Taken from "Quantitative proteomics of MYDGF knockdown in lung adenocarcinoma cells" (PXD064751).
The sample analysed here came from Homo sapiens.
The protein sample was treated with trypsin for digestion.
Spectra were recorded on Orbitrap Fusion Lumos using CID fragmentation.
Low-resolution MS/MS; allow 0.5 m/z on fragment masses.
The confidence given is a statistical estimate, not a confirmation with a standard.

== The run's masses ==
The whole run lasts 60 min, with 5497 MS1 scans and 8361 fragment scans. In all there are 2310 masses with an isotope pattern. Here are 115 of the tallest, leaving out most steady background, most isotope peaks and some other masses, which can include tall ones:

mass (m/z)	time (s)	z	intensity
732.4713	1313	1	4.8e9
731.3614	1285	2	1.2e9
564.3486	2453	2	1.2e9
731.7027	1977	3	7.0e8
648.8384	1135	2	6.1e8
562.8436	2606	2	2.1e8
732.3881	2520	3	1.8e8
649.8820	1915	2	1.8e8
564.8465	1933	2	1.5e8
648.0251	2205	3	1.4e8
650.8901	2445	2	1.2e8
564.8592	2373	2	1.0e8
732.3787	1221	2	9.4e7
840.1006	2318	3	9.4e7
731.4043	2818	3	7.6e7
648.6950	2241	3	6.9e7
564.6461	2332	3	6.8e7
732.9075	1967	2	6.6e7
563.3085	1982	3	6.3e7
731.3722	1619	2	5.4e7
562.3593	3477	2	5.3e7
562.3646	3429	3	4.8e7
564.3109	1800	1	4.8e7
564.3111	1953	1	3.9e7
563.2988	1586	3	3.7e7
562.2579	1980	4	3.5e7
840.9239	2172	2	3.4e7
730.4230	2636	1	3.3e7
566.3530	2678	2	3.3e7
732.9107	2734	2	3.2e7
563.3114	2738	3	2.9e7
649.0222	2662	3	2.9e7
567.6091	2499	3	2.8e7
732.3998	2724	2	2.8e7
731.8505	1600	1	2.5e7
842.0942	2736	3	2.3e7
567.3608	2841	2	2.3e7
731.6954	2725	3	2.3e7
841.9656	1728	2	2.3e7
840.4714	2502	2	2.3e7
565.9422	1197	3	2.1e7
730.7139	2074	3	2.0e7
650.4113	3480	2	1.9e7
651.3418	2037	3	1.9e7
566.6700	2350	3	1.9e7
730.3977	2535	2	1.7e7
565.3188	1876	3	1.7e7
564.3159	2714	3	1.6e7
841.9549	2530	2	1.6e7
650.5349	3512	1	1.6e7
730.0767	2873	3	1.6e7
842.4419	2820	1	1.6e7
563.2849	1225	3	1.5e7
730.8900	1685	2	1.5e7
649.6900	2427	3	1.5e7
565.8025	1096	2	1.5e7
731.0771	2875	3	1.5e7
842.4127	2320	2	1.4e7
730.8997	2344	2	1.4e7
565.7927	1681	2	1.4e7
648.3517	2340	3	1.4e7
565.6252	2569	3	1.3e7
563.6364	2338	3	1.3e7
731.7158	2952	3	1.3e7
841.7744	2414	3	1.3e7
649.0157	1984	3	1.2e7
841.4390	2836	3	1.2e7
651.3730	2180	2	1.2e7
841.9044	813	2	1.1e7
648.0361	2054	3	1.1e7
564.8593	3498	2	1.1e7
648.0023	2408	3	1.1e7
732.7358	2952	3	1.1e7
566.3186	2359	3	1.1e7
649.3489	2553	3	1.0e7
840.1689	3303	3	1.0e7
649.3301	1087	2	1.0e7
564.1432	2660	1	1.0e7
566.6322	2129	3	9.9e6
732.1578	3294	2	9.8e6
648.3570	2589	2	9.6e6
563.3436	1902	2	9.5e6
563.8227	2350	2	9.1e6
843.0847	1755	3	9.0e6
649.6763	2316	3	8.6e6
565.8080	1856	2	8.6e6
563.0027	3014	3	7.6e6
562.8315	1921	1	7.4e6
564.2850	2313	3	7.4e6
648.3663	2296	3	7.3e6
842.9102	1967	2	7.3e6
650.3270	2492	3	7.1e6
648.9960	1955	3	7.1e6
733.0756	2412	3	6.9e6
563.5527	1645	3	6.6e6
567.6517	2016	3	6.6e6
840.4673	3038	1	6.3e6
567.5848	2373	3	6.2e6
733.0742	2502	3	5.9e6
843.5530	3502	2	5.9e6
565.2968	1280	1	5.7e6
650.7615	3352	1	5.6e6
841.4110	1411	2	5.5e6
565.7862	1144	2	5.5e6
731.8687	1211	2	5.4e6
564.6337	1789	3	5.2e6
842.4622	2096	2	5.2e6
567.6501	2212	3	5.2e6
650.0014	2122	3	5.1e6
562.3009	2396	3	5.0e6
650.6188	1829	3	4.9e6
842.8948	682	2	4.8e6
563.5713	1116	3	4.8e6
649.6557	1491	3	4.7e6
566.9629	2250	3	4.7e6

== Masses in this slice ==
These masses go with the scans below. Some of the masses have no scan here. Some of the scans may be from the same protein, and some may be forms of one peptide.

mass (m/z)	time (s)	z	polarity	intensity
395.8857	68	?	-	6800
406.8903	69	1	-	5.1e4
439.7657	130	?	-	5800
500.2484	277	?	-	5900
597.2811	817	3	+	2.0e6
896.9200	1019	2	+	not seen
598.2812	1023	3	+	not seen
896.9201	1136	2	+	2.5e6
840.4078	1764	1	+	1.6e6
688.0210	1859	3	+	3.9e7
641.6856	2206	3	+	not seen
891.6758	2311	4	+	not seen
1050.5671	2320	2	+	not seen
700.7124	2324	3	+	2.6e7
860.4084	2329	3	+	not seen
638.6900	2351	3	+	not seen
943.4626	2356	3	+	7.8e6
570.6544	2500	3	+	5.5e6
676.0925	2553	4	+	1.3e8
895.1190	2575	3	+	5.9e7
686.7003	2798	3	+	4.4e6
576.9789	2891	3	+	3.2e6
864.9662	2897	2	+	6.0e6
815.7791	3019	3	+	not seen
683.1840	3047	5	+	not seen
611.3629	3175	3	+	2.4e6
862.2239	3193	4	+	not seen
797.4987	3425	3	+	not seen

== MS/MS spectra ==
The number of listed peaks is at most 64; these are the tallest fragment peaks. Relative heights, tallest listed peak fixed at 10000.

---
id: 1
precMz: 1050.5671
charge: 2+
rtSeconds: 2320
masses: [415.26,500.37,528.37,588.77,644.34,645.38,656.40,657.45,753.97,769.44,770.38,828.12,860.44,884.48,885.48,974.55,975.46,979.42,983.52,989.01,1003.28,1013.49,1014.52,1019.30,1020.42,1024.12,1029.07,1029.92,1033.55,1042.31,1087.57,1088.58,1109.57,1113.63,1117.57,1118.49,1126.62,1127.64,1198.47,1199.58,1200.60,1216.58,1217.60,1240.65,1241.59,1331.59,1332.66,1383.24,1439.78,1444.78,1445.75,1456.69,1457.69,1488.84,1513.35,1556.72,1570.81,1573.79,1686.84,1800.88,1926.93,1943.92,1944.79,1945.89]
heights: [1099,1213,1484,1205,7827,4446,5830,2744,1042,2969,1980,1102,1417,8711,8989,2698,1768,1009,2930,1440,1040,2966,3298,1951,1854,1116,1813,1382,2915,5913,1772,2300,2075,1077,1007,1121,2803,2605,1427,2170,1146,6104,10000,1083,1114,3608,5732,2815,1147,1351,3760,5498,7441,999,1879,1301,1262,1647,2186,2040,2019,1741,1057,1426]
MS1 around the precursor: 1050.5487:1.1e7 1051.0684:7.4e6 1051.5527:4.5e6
Possible identities:
1. (+229.16)-ANLQIDQ(+0.98)INTDLNLER, probability 0.98
Source protein: Myosin-9 (MYH9, P35579)
What each peak is:
644.34: y5
860.44: y7
974.55: y8
1087.57: y9
1216.58: y10
1331.59: y11
1444.78: y12
415.26: b2
528.37: b3
656.40: b4
769.44: b5
884.48: b6
1013.49: b7
1126.62: b8
1240.65: b9
1456.69: b11
1199.58: y10-NH3
1109.57: b8-NH3
1439.78: b11-NH3
500.37: a3
657.45: b4 13C
975.46: y8 13C
1200.60: y10-NH3 13C

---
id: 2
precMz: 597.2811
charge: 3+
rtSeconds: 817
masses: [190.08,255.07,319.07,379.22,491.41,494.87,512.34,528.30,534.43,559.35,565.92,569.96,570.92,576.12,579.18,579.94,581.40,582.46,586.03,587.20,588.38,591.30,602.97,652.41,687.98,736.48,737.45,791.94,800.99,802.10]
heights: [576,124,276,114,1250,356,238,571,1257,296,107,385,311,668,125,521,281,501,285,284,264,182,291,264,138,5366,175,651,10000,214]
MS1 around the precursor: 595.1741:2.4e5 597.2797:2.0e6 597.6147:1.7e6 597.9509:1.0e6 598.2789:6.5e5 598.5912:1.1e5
Possible identities:
1. (+42.01)-M(+15.99)EPAVSEPM(+15.99)RDQVAR, probability 0.99
Source protein: Sterol-4-alpha-carboxylate 3-dehydrogenase, decarboxylating (NSDHL, Q15738)
What each peak is:
494.87: y8 2+
559.35: y9 2+
602.97: y10 2+
652.41: y11 2+
736.48: y13 2+
491.41: y13 3+
800.99: y14 2+
534.43: y14 3+
190.08: b1
319.07: b2
791.94: y14-H2O 2+

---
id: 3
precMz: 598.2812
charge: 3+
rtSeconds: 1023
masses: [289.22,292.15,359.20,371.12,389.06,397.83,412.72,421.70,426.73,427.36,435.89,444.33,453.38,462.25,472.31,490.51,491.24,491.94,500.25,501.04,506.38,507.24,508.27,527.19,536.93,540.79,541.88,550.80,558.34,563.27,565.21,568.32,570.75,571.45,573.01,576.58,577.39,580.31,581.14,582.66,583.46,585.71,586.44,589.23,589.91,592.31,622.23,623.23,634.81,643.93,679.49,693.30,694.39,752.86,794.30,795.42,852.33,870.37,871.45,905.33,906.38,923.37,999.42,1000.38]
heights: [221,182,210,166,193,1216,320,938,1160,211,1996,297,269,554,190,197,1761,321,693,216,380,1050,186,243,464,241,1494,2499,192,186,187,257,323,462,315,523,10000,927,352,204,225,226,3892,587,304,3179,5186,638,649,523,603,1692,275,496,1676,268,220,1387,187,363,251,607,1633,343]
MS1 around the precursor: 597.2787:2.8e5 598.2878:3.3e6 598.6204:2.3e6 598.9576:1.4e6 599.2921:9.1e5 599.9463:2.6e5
Possible identities:
1. (+229.16)-ELE(-18.01)DATETADAM(+15.99)NR, probability 0.65
2. (+229.16)-ELED(-18.01)ATETADAM(+15.99)NR, probability 0.10
3. (+229.16)-ELEDAT(-18.01)ETADAM(+15.99)NR, probability 0.10
4. none of these, probability 0.15
Localization is not certain.
Source protein: Myosin-9 (MYH9, P35579)
What each peak is (best match):
289.22: y2
507.24: y4
622.23: y5
693.30: y6
794.30: y7
397.83: y7 2+
923.37: y8
462.25: y8 2+
359.20: b1
472.31: b2
870.37: b6
435.89: b6 2+
999.42: b7
500.25: b7 2+
550.80: b8 2+
586.44: b9 2+
752.86: b12 2+
905.33: y8-H2O
491.24: b7-H2O 2+
541.88: b8-H2O 2+
577.39: b9-H2O 2+
444.33: a2
592.31: precursor-H2O 3+
508.27: y4 13C
623.23: y5 13C
694.39: y6 13C
795.42: y7 13C
871.45: b6 13C
906.38: y8-H2O 13C
1000.38: b7 13C

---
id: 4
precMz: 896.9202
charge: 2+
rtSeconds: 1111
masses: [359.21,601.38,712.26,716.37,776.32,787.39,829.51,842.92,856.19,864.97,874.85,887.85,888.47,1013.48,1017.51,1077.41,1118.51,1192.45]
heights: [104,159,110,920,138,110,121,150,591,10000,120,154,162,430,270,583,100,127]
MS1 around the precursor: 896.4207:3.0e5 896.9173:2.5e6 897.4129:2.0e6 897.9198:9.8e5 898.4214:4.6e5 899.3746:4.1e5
Possible identities:
1. (+229.16)-ELEDATETAD(-18.01)AM(+15.99)NR, probability 0.35
2. none of these, probability 0.65
Source protein: Myosin-9 (MYH9, P35579), if the peptide is right
What each peak is:
1077.41: y10
359.21: b1
716.37: b4
787.39: b5
1017.51: b7
1118.51: b8

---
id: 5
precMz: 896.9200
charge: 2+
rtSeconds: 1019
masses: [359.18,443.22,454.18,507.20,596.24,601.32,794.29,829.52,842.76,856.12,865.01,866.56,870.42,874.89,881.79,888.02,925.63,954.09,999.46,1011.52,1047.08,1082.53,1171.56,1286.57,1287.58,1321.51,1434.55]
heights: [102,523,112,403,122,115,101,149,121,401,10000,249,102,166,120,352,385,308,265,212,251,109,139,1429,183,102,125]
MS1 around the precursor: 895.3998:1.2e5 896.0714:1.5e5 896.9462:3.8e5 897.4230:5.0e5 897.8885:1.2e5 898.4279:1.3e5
Possible identities:
1. (+229.16)-ELED(-18.01)ATETADAM(+15.99)NR, probability 0.35
2. (+229.16)-ELEDAT(-18.01)ETADAM(+15.99)NR, probability 0.25
3. (+229.16)-ELEDATE(-18.01)TADAM(+15.99)NR, probability 0.25
4. none of these, probability 0.15
Localization is not certain.
Source protein: Myosin-9 (MYH9, P35579)
What each peak is (best match):
507.20: y4
359.18: b1
601.32: b3
870.42: b6
999.46: b7
1171.56: b9
1286.57: b10
1082.53: b8-H2O
888.02: precursor-H2O 2+
1287.58: b10 13C

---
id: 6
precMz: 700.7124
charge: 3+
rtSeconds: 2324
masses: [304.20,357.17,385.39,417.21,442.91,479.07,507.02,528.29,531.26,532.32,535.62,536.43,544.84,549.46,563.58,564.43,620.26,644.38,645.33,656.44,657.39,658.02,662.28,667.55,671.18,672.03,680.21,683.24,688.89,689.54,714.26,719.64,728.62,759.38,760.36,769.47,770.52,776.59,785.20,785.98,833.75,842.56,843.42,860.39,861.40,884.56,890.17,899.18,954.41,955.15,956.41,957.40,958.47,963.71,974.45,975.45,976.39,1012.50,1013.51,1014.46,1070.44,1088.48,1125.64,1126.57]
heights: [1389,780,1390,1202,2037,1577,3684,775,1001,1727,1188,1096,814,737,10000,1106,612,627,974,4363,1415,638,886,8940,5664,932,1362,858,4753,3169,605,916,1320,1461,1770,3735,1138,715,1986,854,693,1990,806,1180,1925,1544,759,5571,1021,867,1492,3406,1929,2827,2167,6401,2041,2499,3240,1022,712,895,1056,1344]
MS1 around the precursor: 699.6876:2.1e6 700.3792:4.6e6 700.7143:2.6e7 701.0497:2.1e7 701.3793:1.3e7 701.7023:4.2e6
The same neutral mass as scan 1, at another charge and at about the same time. A modification may sit on another residue here, which would move the fragments between the two sites. The peaks in common include that scan's b3, b4, b5 and b6.
Possible identities:
1. (+229.16)-ANLQIDQINTDLN(+0.98)LER, probability 0.90
Source protein: Myosin-9 (MYH9, P35579)
What each peak is:
304.20: y2
417.21: y3
532.32: y4
645.33: y5
760.36: y6
861.40: y7
975.45: y8
1088.48: y9
544.84: y9 2+
528.29: b3
656.44: b4
769.47: b5
884.56: b6
1012.50: b7
507.02: b7 2+
1125.64: b8
563.58: b8 2+
620.26: b9 2+
671.18: b10 2+
728.62: b11 2+
785.20: b12 2+
842.56: b13 2+
899.18: b14 2+
963.71: b15 2+
1070.44: y9-H2O
890.17: b14-H2O 2+
657.39: b4 13C
770.52: b5 13C
976.39: y8 13C

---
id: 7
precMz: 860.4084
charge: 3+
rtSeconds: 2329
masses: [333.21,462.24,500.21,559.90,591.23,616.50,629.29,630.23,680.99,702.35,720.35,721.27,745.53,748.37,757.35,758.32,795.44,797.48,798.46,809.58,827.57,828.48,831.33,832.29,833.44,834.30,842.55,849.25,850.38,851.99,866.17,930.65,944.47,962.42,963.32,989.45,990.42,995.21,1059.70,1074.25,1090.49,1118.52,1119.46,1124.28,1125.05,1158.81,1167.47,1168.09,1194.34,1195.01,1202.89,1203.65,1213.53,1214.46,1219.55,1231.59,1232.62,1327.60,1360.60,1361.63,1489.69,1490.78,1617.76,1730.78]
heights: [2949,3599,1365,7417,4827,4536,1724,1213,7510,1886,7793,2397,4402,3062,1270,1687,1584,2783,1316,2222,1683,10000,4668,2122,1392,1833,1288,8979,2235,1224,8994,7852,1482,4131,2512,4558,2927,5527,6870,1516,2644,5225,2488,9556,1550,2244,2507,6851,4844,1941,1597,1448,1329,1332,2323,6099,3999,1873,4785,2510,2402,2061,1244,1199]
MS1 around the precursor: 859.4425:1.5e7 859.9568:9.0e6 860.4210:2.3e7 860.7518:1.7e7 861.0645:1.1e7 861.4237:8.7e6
Possible identities:
1. (+229.16)-M(+15.99)QQN(+0.98)IQELEEQLEEEESAR, probability 0.45
2. (+229.16)-M(+15.99)QQ(+0.98)NIQELEEQLEEEESAR, probability 0.25
3. (+229.16)-M(+15.99)Q(+0.98)QNIQELEEQLEEEESAR, probability 0.20
4. (+229.16)-M(+15.99)QQNIQ(+0.98)ELEEQLEEEESAR, probability 0.05
Localization is not certain.
Source protein: Myosin-9 (MYH9, P35579)
What each peak is (best match):
333.21: y3
462.24: y4
591.23: y5
720.35: y6
849.25: y7
962.42: y8
1090.49: y9
1219.55: y10
748.37: b4
989.45: b6
1118.52: b7
559.90: b7 2+
1231.59: b8
1360.60: b9
680.99: b9 2+
1489.69: b10
745.53: b10 2+
1617.76: b11
809.58: b11 2+
1730.78: b12
866.17: b12 2+
930.65: b13 2+
995.21: b14 2+
1059.70: b15 2+
1124.28: b16 2+
1167.47: b17 2+
1202.89: b18 2+
702.35: y6-H2O
831.33: y7-H2O
944.47: y8-H2O
1213.53: b8-H2O
721.27: y6 13C
850.38: y7 13C
963.32: y8 13C
990.42: b6 13C
1119.46: b7 13C
1232.62: b8 13C
1361.63: b9 13C
1490.78: b10 13C

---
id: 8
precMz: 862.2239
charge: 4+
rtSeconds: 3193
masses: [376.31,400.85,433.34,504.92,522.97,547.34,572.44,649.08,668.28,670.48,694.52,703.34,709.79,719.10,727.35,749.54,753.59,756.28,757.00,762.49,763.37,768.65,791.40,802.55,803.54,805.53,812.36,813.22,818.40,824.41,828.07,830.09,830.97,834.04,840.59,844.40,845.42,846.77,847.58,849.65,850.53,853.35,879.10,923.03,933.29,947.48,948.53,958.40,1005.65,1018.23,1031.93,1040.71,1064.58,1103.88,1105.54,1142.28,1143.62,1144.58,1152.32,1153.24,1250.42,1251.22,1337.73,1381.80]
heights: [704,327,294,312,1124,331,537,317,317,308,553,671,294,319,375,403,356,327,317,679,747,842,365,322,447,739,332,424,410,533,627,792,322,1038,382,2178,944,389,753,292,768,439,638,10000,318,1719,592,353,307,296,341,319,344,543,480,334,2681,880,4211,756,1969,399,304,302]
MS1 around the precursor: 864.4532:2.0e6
Possible identities:
1. (+229.16)-YFYPFPVPPLLYQVELSVGGQQFNGK(+229.16), probability 0.90
Source protein: Double-stranded RNA-binding protein Staufen homolog 1 (STAU1, O95793)
What each peak is:
376.31: y1
433.34: y2
547.34: y3
694.52: y4
1064.58: y8
1152.32: y19 2+
1250.42: y21 2+
703.34: b3
947.48: b5
522.97: b6 2+
1143.62: b7
1337.73: b9
948.53: b5 13C
1144.58: b7 13C

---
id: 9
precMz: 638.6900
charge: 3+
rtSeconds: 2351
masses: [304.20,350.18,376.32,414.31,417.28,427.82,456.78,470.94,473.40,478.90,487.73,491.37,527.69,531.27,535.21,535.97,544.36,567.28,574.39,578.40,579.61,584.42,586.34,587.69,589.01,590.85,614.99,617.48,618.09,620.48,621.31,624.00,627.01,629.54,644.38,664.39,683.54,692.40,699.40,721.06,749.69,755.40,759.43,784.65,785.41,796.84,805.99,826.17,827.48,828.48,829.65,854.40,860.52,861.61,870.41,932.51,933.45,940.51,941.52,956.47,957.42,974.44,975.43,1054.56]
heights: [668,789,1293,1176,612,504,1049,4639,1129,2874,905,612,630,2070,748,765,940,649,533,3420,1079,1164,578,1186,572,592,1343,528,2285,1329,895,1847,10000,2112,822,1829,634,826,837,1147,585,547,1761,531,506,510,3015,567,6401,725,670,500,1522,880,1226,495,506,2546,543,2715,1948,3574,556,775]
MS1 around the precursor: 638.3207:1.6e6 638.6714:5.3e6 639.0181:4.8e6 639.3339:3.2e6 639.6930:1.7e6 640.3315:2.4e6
Compared with scan 6, the neutral mass is about 186.07 Da lighter. The peaks in common include scan 6's y2, y3 and y9 2+. Shifted by that mass, divided by the ion's charge: scan 6's b8 2+ to 470.94 (b6 2+ here), b10 2+ to 578.40 (b8 2+ here), b12 2+ to 692.40 (b10 2+ here), b14 2+ to 805.99 (b12 2+ here), b15 2+ to 870.41 (b13 2+ here).
Possible identities:
1. (+229.16)-LQIDQINTDLNLER, probability 0.99
Source protein: Myosin-9 (MYH9, P35579)
What each peak is:
304.20: y2
417.28: y3
531.27: y4
644.38: y5
759.43: y6
860.52: y7
974.44: y8
487.73: y8 2+
544.36: y9 2+
584.42: b3
699.40: b4
827.48: b5
940.51: b6
470.94: b6 2+
1054.56: b7
578.40: b8 2+
692.40: b10 2+
805.99: b12 2+
870.41: b13 2+
956.47: y8-H2O
478.90: y8-H2O 2+
627.01: b9-H2O 2+
828.48: b5 13C
861.61: y7 13C
941.52: b6 13C
957.42: y8-H2O 13C
975.43: y8 13C

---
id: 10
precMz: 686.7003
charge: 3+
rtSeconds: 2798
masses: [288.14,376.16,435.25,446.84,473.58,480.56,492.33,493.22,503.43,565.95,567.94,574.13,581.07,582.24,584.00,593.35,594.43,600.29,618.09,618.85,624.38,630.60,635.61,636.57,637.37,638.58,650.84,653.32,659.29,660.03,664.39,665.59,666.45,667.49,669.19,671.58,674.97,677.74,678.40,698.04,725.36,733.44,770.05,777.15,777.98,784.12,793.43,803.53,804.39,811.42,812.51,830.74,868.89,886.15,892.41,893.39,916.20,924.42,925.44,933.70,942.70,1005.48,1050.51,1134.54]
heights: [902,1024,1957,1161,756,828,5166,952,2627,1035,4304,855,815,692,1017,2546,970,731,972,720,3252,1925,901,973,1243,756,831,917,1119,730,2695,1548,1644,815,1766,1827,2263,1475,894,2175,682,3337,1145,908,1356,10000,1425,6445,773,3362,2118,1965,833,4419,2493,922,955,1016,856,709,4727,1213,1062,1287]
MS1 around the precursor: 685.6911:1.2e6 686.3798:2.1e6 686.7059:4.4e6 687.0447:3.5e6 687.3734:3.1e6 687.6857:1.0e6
Possible identities:
1. (+229.16)-ATFDEVLELM(+15.99)ATGFLR, probability 0.99
Source protein: HEAT repeat-containing protein 5B (HEATR5B, Q9P2D3)
What each peak is:
288.14: y2
435.25: y3
492.33: y4
593.35: y5
811.42: y7
924.42: y8
584.00: y10 2+
793.43: b5
892.41: b6
1005.48: b7
1134.54: b8
567.94: b8 2+
624.38: b9 2+
733.44: b11 2+
784.12: b12 2+
886.15: b14 2+
942.70: b15 2+
803.53: b13-H2O 2+
933.70: b15-H2O 2+
664.39: y6 or b4
698.04: y12 2+ or b10 2+
493.22: y4 13C
594.43: y5 13C
893.39: b6 13C

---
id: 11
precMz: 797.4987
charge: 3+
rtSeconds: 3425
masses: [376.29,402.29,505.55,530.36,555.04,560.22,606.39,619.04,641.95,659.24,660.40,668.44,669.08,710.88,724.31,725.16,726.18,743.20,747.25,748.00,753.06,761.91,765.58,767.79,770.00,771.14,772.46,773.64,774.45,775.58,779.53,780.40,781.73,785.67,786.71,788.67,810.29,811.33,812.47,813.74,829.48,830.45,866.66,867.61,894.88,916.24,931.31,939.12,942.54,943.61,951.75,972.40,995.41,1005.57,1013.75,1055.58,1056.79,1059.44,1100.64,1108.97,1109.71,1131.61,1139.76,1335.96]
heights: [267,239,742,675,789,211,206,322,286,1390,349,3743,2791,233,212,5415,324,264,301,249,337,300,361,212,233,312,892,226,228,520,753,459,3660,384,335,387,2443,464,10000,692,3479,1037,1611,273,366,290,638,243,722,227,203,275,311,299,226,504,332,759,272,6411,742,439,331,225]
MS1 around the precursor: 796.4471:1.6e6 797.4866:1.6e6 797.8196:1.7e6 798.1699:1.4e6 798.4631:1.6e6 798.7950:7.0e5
Possible identities:
1. (+229.16)-LLILQQAVQVILGLEQQVR, probability 0.99
Source protein: Isoform E47 of Transcription factor E2-alpha (TCF3, P15923-2)
What each peak is:
402.29: y3
530.36: y4
659.24: y5
772.46: y6
829.48: y7
942.54: y8
1055.58: y9
641.95: y11 2+
619.04: b9 2+
1335.96: b10
668.44: b10 2+
725.16: b11 2+
781.73: b12 2+
810.29: b13 2+
866.66: b14 2+
1108.97: b18 2+
812.47: y7-NH3
660.40: y5 13C
773.64: y6 13C
830.45: y7 13C
943.61: y8 13C

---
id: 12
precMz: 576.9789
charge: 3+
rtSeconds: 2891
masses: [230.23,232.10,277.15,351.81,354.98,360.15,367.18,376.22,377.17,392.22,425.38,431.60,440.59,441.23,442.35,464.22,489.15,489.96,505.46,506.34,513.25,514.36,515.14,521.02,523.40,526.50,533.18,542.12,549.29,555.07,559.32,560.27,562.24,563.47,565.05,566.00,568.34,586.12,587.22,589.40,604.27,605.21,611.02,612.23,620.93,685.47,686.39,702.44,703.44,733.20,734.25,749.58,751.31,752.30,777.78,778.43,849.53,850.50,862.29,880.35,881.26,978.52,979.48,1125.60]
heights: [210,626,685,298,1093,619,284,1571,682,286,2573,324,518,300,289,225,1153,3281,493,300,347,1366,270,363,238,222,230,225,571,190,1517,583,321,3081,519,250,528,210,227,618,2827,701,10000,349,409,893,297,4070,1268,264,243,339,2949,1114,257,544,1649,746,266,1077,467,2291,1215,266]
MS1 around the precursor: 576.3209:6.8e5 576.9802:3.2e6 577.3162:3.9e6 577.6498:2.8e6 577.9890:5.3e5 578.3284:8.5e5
Possible identities:
1. (+229.16)-VLFLFEFDEQGR, probability 0.99
Source protein: Elongator complex protein 1 (ELP1, O95163)
What each peak is:
232.10: y2
360.15: y3
489.15: y4
604.27: y5
751.31: y6
376.22: y6 2+
880.35: y7
440.59: y7 2+
514.36: y8 2+
589.40: b3
702.44: b4
849.53: b5
425.38: b5 2+
978.52: b6
489.96: b6 2+
1125.60: b7
563.47: b7 2+
620.93: b8 2+
685.47: b9 2+
587.22: y5-NH3
862.29: y7-H2O
605.21: y5 13C
703.44: b4 13C
752.30: y6 13C
850.50: b5 13C
881.26: y7 13C
979.48: b6 13C

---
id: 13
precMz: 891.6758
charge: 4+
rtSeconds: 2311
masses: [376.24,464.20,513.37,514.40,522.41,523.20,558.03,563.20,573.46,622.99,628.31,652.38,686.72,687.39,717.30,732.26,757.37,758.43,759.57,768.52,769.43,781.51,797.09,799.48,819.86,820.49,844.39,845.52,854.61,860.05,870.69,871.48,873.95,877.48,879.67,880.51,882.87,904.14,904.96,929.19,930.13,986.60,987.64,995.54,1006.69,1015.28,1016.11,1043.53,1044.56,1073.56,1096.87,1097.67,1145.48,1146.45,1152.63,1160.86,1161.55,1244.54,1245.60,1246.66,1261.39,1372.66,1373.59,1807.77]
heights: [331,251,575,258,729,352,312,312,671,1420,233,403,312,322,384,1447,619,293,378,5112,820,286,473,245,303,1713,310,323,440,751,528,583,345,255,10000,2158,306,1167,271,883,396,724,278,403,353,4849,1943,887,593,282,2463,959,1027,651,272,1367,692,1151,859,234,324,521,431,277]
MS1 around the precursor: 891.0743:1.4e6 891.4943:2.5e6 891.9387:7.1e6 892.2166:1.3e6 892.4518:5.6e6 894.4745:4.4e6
Possible identities:
1. (+229.16)-SPVDESGDEVQYGDVPVENGM(+15.99)APFFEM(+15.99)K(+229.16), probability 0.99
Source protein: Palladin (PALLD, Q8WX93)
What each peak is:
376.24: y1
652.38: y3
799.48: y4
1043.53: y6
522.41: y6 2+
879.67: y13 2+
929.19: y14 2+
986.60: y15 2+
1015.28: y16 2+
1096.87: y17 2+
1160.86: y18 2+
513.37: b3
628.31: b4
757.37: b5
844.39: b6
1145.48: b9
1244.54: b10
622.99: b10 2+
1372.66: b11
768.52: b12 2+
904.14: b15 2+
845.52: b14-H2O 2+
514.40: b3 13C
758.43: b5 13C
1044.56: y6 13C
1146.45: b9 13C
1245.60: b10 13C
1373.59: b11 13C

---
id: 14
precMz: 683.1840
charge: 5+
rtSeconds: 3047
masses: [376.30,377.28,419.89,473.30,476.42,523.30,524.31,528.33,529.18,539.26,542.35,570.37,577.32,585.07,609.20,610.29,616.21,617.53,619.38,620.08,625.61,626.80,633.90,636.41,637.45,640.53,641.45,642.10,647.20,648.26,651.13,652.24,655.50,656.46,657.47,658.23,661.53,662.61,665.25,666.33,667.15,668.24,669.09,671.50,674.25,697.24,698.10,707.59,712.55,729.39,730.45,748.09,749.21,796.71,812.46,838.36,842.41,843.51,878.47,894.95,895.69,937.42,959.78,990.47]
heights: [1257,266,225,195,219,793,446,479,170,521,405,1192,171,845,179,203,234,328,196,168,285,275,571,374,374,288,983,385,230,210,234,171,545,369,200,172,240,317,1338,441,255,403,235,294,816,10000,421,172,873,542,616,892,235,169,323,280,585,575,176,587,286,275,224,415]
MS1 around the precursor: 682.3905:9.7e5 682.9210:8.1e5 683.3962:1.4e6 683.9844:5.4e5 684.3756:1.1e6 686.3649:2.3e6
Possible identities:
1. (+229.16)-TVLLSLQALLAAAEPDDPQDAVVANQYK(+229.16), probability 0.90
Source protein: Ubiquitin-conjugating enzyme E2 K (UBE2K, P61086)
What each peak is:
376.30: y1
539.26: y2
894.95: y14 2+
585.07: b9 2+
641.45: b10 2+
712.55: b12 2+
748.09: b13 2+
377.28: y1 13C

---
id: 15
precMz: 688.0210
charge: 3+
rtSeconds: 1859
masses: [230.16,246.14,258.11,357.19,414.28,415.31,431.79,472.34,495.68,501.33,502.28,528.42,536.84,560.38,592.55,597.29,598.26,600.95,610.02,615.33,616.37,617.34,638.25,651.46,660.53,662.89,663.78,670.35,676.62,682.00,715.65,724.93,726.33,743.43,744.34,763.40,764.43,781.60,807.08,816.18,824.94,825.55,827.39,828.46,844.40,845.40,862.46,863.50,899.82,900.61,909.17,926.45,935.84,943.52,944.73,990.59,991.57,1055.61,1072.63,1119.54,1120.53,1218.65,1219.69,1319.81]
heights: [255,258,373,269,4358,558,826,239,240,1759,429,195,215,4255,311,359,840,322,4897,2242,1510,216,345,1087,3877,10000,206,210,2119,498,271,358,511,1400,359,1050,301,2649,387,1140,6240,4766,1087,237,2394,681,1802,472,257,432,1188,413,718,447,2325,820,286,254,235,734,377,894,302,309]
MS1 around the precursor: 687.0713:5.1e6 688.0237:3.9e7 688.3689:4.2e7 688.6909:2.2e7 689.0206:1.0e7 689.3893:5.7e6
Possible identities:
1. (+229.16)-DDGVFVQEVTQNSPAAR, probability 0.99
Source protein: Neuroblast differentiation-associated protein AHNAK (AHNAK, Q09666)
What each peak is:
246.14: y2
414.28: y4
501.33: y5
615.33: y6
743.43: y7
943.52: y9
472.34: y9 2+
1072.63: y10
536.84: y10 2+
763.40: b5
862.46: b6
431.79: b6 2+
990.59: b7
1119.54: b8
560.38: b8 2+
1218.65: b9
610.02: b9 2+
1319.81: b10
660.53: b10 2+
781.60: b12 2+
824.94: b13 2+
909.17: b15 2+
944.73: b16 2+
597.29: y6-H2O
726.33: y7-NH3
827.39: y8-NH3
926.45: y9-NH3
651.46: b10-H2O 2+
816.18: b13-H2O 2+
598.26: b4-H2O or y6-NH3
844.40: y8 or b6-H2O
415.31: y4 13C
502.28: y5 13C
744.34: y7 13C
828.46: y8-NH3 13C
863.50: b6 13C
991.57: b7 13C
1120.53: b8 13C
1219.69: b9 13C

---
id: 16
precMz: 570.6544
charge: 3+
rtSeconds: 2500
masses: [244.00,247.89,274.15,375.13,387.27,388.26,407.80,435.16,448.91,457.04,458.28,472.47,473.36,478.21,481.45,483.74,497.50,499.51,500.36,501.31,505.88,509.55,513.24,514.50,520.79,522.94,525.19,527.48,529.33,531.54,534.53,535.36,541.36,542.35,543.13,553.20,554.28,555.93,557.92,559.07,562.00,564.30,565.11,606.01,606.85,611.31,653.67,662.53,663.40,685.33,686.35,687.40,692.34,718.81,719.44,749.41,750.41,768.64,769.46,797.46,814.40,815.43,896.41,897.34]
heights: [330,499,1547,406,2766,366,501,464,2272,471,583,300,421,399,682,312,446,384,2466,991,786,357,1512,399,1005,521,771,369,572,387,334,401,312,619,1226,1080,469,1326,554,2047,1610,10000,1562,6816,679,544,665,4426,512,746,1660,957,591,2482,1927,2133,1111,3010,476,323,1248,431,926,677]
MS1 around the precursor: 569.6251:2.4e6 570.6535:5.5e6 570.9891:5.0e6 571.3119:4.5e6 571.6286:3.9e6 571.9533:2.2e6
Possible identities:
1. (+229.16)-LGEYGFQ(+0.98)NALIVR, probability 0.55
2. (+229.16)-LGEYGFQN(+0.98)ALIVR, probability 0.40
Localization is not certain.
Source protein: Albumin (ALB, P02769, Bos taurus), a common contaminant
What each peak is (best match):
274.15: y2
387.27: y3
500.36: y4
685.33: y6
814.40: y7
407.80: y7 2+
481.45: y8 2+
529.33: b3
692.34: b4
749.41: b5
896.41: b6
448.91: b6 2+
513.24: b7 2+
606.01: b9 2+
662.53: b10 2+
718.81: b11 2+
768.64: b12 2+
564.30: precursor-H2O 3+
388.26: y3 13C
750.41: b5 13C
815.43: y7 13C
897.34: b6 13C

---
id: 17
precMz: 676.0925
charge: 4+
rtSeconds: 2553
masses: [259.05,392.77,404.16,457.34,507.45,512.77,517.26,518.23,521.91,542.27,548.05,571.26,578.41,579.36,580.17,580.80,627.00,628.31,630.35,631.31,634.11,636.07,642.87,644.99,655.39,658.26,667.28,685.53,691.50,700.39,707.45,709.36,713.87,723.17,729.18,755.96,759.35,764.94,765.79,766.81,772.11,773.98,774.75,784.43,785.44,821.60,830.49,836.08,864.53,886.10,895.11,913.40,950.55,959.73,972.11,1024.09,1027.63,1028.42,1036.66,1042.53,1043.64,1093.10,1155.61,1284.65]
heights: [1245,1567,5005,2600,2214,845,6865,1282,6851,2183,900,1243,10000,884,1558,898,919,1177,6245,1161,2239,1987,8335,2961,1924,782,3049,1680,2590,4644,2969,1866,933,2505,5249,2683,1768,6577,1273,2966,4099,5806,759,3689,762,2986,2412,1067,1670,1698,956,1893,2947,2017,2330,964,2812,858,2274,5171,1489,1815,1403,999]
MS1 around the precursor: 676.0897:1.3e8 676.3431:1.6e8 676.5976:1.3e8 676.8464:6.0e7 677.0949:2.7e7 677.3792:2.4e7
Possible identities:
1. (+229.16)-IAQLEEELEEEQGNTELINDR, probability 0.99
Source protein: Myosin-9 (MYH9, P35579)
What each peak is:
404.16: y3
517.26: y4
630.35: y5
759.35: y6
580.17: y10 2+
644.99: y11 2+
709.36: y12 2+
773.98: y13 2+
830.49: y14 2+
895.11: y15 2+
959.73: y16 2+
1024.09: y17 2+
542.27: b3
655.39: b4
784.43: b5
1042.53: b7
521.91: b7 2+
1155.61: b8
578.41: b8 2+
1284.65: b9
642.87: b9 2+
707.45: b10 2+
772.11: b11 2+
836.08: b12 2+
864.53: b13 2+
972.11: b15 2+
1036.66: b16 2+
1093.10: b17 2+
764.94: y13-H2O 2+
950.55: y16-H2O 2+
1027.63: b16-H2O 2+
518.23: y4 13C
631.31: y5 13C
785.44: b5 13C
1043.64: b7 13C

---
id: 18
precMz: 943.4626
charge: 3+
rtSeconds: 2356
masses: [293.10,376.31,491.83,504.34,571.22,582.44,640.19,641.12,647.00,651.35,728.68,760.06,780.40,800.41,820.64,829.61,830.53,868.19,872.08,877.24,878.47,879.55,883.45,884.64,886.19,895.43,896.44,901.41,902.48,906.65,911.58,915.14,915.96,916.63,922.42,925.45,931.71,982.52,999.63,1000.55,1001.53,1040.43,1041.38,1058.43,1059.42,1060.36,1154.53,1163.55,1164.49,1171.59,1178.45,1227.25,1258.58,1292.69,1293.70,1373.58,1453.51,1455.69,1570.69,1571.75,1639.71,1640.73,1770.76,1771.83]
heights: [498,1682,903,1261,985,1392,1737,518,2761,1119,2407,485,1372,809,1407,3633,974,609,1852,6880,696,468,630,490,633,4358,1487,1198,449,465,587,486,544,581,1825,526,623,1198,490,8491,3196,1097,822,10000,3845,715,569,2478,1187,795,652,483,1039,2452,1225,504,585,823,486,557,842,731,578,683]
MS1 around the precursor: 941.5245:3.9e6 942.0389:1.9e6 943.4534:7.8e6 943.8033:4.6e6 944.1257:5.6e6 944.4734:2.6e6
Possible identities:
1. (+229.16)-ALAEDATVYEYDSIYDEM(+15.99)QK(+229.16), probability 0.99
Source protein: Nuclear speckle splicing regulatory protein 1 (NSRP1, Q9H0G5)
What each peak is:
376.31: y1
504.34: y2
651.35: y3
780.40: y4
895.43: y5
1058.43: y6
1171.59: y7
1258.58: y8
1373.58: y9
915.14: y12 2+
800.41: b6
901.41: b7
1000.55: b8
582.44: b9 2+
1292.69: b10
647.00: b10 2+
1455.69: b11
728.68: b11 2+
1570.69: b12
829.61: b13 2+
1770.76: b14
886.19: b14 2+
1227.25: b19 2+
1040.43: y6-H2O
760.06: y10-H2O 2+
883.45: b7-H2O
982.52: b8-H2O
1639.71: b13-H2O
820.64: b13-H2O 2+
877.24: b14-H2O 2+
896.44: y5 13C
902.48: b7 13C
1001.53: b8 13C
1041.38: y6-H2O 13C
1059.42: y6 13C
1293.70: b10 13C
1571.75: b12 13C
1640.73: b13-H2O 13C
1771.83: b14 13C

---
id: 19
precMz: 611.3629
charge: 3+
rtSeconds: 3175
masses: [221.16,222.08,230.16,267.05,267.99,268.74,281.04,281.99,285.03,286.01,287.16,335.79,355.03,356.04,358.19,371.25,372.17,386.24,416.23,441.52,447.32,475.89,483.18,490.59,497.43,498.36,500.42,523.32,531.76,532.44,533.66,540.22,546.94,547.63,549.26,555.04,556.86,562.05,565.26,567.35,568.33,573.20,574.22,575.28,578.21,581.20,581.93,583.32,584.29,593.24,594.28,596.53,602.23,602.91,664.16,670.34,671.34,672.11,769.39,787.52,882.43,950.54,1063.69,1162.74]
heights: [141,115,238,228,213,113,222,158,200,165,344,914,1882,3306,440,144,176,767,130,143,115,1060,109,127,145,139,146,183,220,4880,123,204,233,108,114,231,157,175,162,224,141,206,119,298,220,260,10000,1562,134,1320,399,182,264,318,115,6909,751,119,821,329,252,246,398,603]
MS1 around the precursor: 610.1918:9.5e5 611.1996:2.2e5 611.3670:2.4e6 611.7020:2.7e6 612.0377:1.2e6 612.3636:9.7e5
Possible identities:
1. (+229.16)-IAFILYLVPPWDR, probability 0.99
Source protein: Prolyl 3-hydroxylase OGFOD1 (OGFOD1, Q8N543)
What each peak is:
573.20: y4
287.16: y4 2+
670.34: y5
335.79: y5 2+
769.39: y6
882.43: y7
787.52: b5
950.54: b6
475.89: b6 2+
1063.69: b7
532.44: b7 2+
1162.74: b8
581.93: b8 2+
386.24: a2
671.34: y5 13C

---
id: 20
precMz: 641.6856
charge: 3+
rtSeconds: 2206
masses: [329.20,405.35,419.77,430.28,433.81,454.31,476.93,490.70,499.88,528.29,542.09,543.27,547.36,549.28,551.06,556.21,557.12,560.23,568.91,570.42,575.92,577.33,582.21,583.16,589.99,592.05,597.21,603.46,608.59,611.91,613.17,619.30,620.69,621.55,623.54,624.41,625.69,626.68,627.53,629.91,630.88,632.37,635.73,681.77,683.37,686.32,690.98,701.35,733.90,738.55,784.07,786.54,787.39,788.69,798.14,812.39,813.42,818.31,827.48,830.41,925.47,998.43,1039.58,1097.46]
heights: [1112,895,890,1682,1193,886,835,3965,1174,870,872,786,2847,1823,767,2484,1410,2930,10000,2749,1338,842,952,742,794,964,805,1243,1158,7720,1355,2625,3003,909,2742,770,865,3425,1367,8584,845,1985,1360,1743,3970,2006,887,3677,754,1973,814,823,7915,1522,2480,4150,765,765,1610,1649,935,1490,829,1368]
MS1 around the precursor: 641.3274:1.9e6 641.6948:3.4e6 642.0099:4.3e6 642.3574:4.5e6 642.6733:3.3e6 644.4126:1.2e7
Possible identities: none found

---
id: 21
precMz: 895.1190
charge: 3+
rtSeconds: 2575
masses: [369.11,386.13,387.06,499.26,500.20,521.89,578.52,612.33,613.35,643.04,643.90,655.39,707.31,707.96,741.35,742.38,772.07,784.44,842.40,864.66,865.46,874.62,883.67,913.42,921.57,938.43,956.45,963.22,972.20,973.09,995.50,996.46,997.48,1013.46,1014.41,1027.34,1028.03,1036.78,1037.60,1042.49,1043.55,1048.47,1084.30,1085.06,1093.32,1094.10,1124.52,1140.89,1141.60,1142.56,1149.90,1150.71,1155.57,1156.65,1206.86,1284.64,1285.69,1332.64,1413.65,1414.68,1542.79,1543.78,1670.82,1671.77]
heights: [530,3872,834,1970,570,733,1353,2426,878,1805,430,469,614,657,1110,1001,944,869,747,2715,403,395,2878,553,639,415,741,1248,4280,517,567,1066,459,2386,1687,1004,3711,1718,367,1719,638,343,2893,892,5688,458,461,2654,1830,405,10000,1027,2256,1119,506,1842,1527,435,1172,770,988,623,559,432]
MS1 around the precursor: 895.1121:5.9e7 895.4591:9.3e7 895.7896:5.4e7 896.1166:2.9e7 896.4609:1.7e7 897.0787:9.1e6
Relative to scan 17, this peptide measures about 18.01 Da lighter. The peaks in common include scan 17's b9, b9 2+, b10 2+, b11 2+, b13 2+, b15 2+, b16 2+ and b17 2+. Moved by the same mass: that scan's y3 to 386.13, y4 to 499.26, y5 to 612.33, y6 to 741.35.
Possible identities:
1. (+229.16)-IAQLEEELEEEQGNTELIND(-18.01)R, probability 0.85
2. none of these, probability 0.15
Source protein: Myosin-9 (MYH9, P35579)
What each peak is:
386.13: y3
499.26: y4
612.33: y5
741.35: y6
842.40: y7
956.45: y8
1013.46: y9
1141.60: y10
655.39: b4
784.44: b5
913.42: b6
1042.49: b7
1155.57: b8
578.52: b8 2+
1284.64: b9
643.04: b9 2+
1413.65: b10
707.31: b10 2+
1542.79: b11
772.07: b11 2+
1670.82: b12
864.66: b13 2+
921.57: b14 2+
972.20: b15 2+
1036.78: b16 2+
1093.32: b17 2+
1149.90: b18 2+
369.11: y3-NH3
938.43: y8-H2O
995.50: y9-H2O
996.46: y9-NH3
1124.52: y10-NH3
963.22: b15-H2O 2+
387.06: y3 13C
500.20: y4 13C
613.35: y5 13C
997.48: y9-NH3 13C
1014.41: y9 13C
1043.55: b7 13C
1142.56: y10 13C
1156.65: b8 13C
1285.69: b9 13C
1414.68: b10 13C
1543.78: b11 13C
1671.77: b12 13C

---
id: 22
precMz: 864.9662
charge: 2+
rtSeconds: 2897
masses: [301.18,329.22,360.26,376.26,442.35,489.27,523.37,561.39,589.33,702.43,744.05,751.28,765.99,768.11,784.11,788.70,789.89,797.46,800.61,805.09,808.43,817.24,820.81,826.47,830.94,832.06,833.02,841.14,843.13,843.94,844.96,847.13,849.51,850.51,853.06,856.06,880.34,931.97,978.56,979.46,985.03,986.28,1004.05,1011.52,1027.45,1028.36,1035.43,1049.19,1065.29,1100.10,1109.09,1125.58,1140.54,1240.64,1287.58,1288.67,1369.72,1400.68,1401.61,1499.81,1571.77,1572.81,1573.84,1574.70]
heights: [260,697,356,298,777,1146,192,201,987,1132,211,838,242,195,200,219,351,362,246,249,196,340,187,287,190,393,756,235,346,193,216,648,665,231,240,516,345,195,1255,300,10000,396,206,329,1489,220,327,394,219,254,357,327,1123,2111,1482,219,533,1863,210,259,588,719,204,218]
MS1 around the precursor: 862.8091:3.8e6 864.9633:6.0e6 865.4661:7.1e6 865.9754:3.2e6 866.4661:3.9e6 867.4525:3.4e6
Same neutral mass as scan 12, in a different charge state and at about the same time. Recurring here: scan 12's b5, b6, b7, y3, y4, y6, y6 2+ and y7.
Possible identities:
1. (+229.16)-VLFLFEFDEQGR, probability 0.99
Source protein: Elongator complex protein 1 (ELP1, O95163)
What each peak is:
360.26: y3
489.27: y4
751.28: y6
376.26: y6 2+
880.34: y7
1027.45: y8
1140.54: y9
1287.58: y10
1400.68: y11
329.22: b1
442.35: b2
589.33: b3
702.43: b4
849.51: b5
978.56: b6
1125.58: b7
1240.64: b8
1369.72: b9
301.18: a1
561.39: a3
856.06: precursor-H2O 2+
850.51: b5 13C
979.46: b6 13C
1028.36: y8 13C
1288.67: y10 13C
1401.61: y11 13C

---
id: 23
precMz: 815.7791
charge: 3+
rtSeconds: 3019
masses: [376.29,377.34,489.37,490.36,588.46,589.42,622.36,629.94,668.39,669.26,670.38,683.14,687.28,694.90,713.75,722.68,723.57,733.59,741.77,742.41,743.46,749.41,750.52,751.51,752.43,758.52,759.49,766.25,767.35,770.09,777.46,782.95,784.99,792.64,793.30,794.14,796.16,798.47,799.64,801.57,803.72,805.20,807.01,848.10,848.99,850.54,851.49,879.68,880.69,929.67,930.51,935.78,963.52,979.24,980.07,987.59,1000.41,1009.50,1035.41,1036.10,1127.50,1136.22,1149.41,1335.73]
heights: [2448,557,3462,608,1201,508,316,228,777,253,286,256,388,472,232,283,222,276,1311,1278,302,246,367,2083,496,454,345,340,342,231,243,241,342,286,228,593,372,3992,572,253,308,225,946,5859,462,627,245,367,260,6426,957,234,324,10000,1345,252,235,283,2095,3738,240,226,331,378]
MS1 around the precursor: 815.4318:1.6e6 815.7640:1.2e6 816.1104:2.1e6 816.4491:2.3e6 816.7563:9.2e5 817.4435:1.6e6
Possible identities:
1. (+229.16)-FGDNIEDEWFIVYVIK(+229.16), probability 0.99
Source protein: Protein ecdysoneless homolog (ECD, O95905)
What each peak is:
376.29: y1
489.37: y2
588.46: y3
751.51: y4
850.54: y5
1335.73: b9
668.39: b9 2+
741.77: b10 2+
798.47: b11 2+
848.10: b12 2+
929.67: b13 2+
979.24: b14 2+
1035.41: y15 2+ or b15 2+
490.36: y2 13C
589.42: y3 13C
752.43: y4 13C
851.49: y5 13C

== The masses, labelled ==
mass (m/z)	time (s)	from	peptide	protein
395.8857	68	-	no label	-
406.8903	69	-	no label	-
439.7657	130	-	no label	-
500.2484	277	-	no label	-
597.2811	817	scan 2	(+42.01)-M(+15.99)EPAVSEPM(+15.99)RDQVAR	NSDHL
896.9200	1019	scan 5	(+229.16)-ELED(-18.01)ATETADAM(+15.99)NR (site uncertain)	MYH9
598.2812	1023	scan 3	(+229.16)-ELE(-18.01)DATETADAM(+15.99)NR (site uncertain)	MYH9
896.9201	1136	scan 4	(+229.16)-ELEDATETAD(-18.01)AM(+15.99)NR (only a guess)	MYH9, if the peptide is right
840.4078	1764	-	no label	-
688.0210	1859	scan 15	(+229.16)-DDGVFVQEVTQNSPAAR	AHNAK
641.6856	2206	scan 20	no label	-
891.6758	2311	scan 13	(+229.16)-SPVDESGDEVQYGDVPVENGM(+15.99)APFFEM(+15.99)K(+229.16)	PALLD
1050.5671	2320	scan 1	(+229.16)-ANLQIDQ(+0.98)INTDLNLER	MYH9
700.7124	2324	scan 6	(+229.16)-ANLQIDQINTDLN(+0.98)LER	MYH9
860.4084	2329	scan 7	(+229.16)-M(+15.99)QQN(+0.98)IQELEEQLEEEESAR (site uncertain)	MYH9
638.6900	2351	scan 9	(+229.16)-LQIDQINTDLNLER	MYH9
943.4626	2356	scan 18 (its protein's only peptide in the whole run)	(+229.16)-ALAEDATVYEYDSIYDEM(+15.99)QK(+229.16)	NSRP1 (rests on one peptide)
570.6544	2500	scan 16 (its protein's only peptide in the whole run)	(+229.16)-LGEYGFQ(+0.98)NALIVR (site uncertain)	ALB of Bos taurus, a contaminant (rests on one peptide)
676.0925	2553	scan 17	(+229.16)-IAQLEEELEEEQGNTELINDR	MYH9
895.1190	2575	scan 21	(+229.16)-IAQLEEELEEEQGNTELIND(-18.01)R	MYH9
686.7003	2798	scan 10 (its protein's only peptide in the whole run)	(+229.16)-ATFDEVLELM(+15.99)ATGFLR	HEATR5B (rests on one peptide)
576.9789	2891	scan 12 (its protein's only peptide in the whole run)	(+229.16)-VLFLFEFDEQGR	ELP1 (rests on one peptide)
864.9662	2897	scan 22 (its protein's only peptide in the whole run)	(+229.16)-VLFLFEFDEQGR	ELP1 (rests on one peptide)
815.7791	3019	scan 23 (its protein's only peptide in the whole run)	(+229.16)-FGDNIEDEWFIVYVIK(+229.16)	ECD (rests on one peptide)
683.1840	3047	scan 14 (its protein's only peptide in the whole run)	(+229.16)-TVLLSLQALLAAAEPDDPQDAVVANQYK(+229.16)	UBE2K (rests on one peptide)
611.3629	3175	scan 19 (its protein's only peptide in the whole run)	(+229.16)-IAFILYLVPPWDR	OGFOD1 (rests on one peptide)
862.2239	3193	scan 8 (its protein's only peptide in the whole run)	(+229.16)-YFYPFPVPPLLYQVELSVGGQQFNGK(+229.16)	STAU1 (rests on one peptide)
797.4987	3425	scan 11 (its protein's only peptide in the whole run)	(+229.16)-LLILQQAVQVILGLEQQVR	TCF3 (rests on one peptide)

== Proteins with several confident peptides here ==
- Scans 1, 3, 5, 6, 7, 9, 17 and 21: 5 peptides of Myosin-9 (MYH9, P35579). These scans cover residues 941-959, 1731-1751, 1755-1770 and 1899-1912 of its 1960 residues. Scan 4 may belong here too.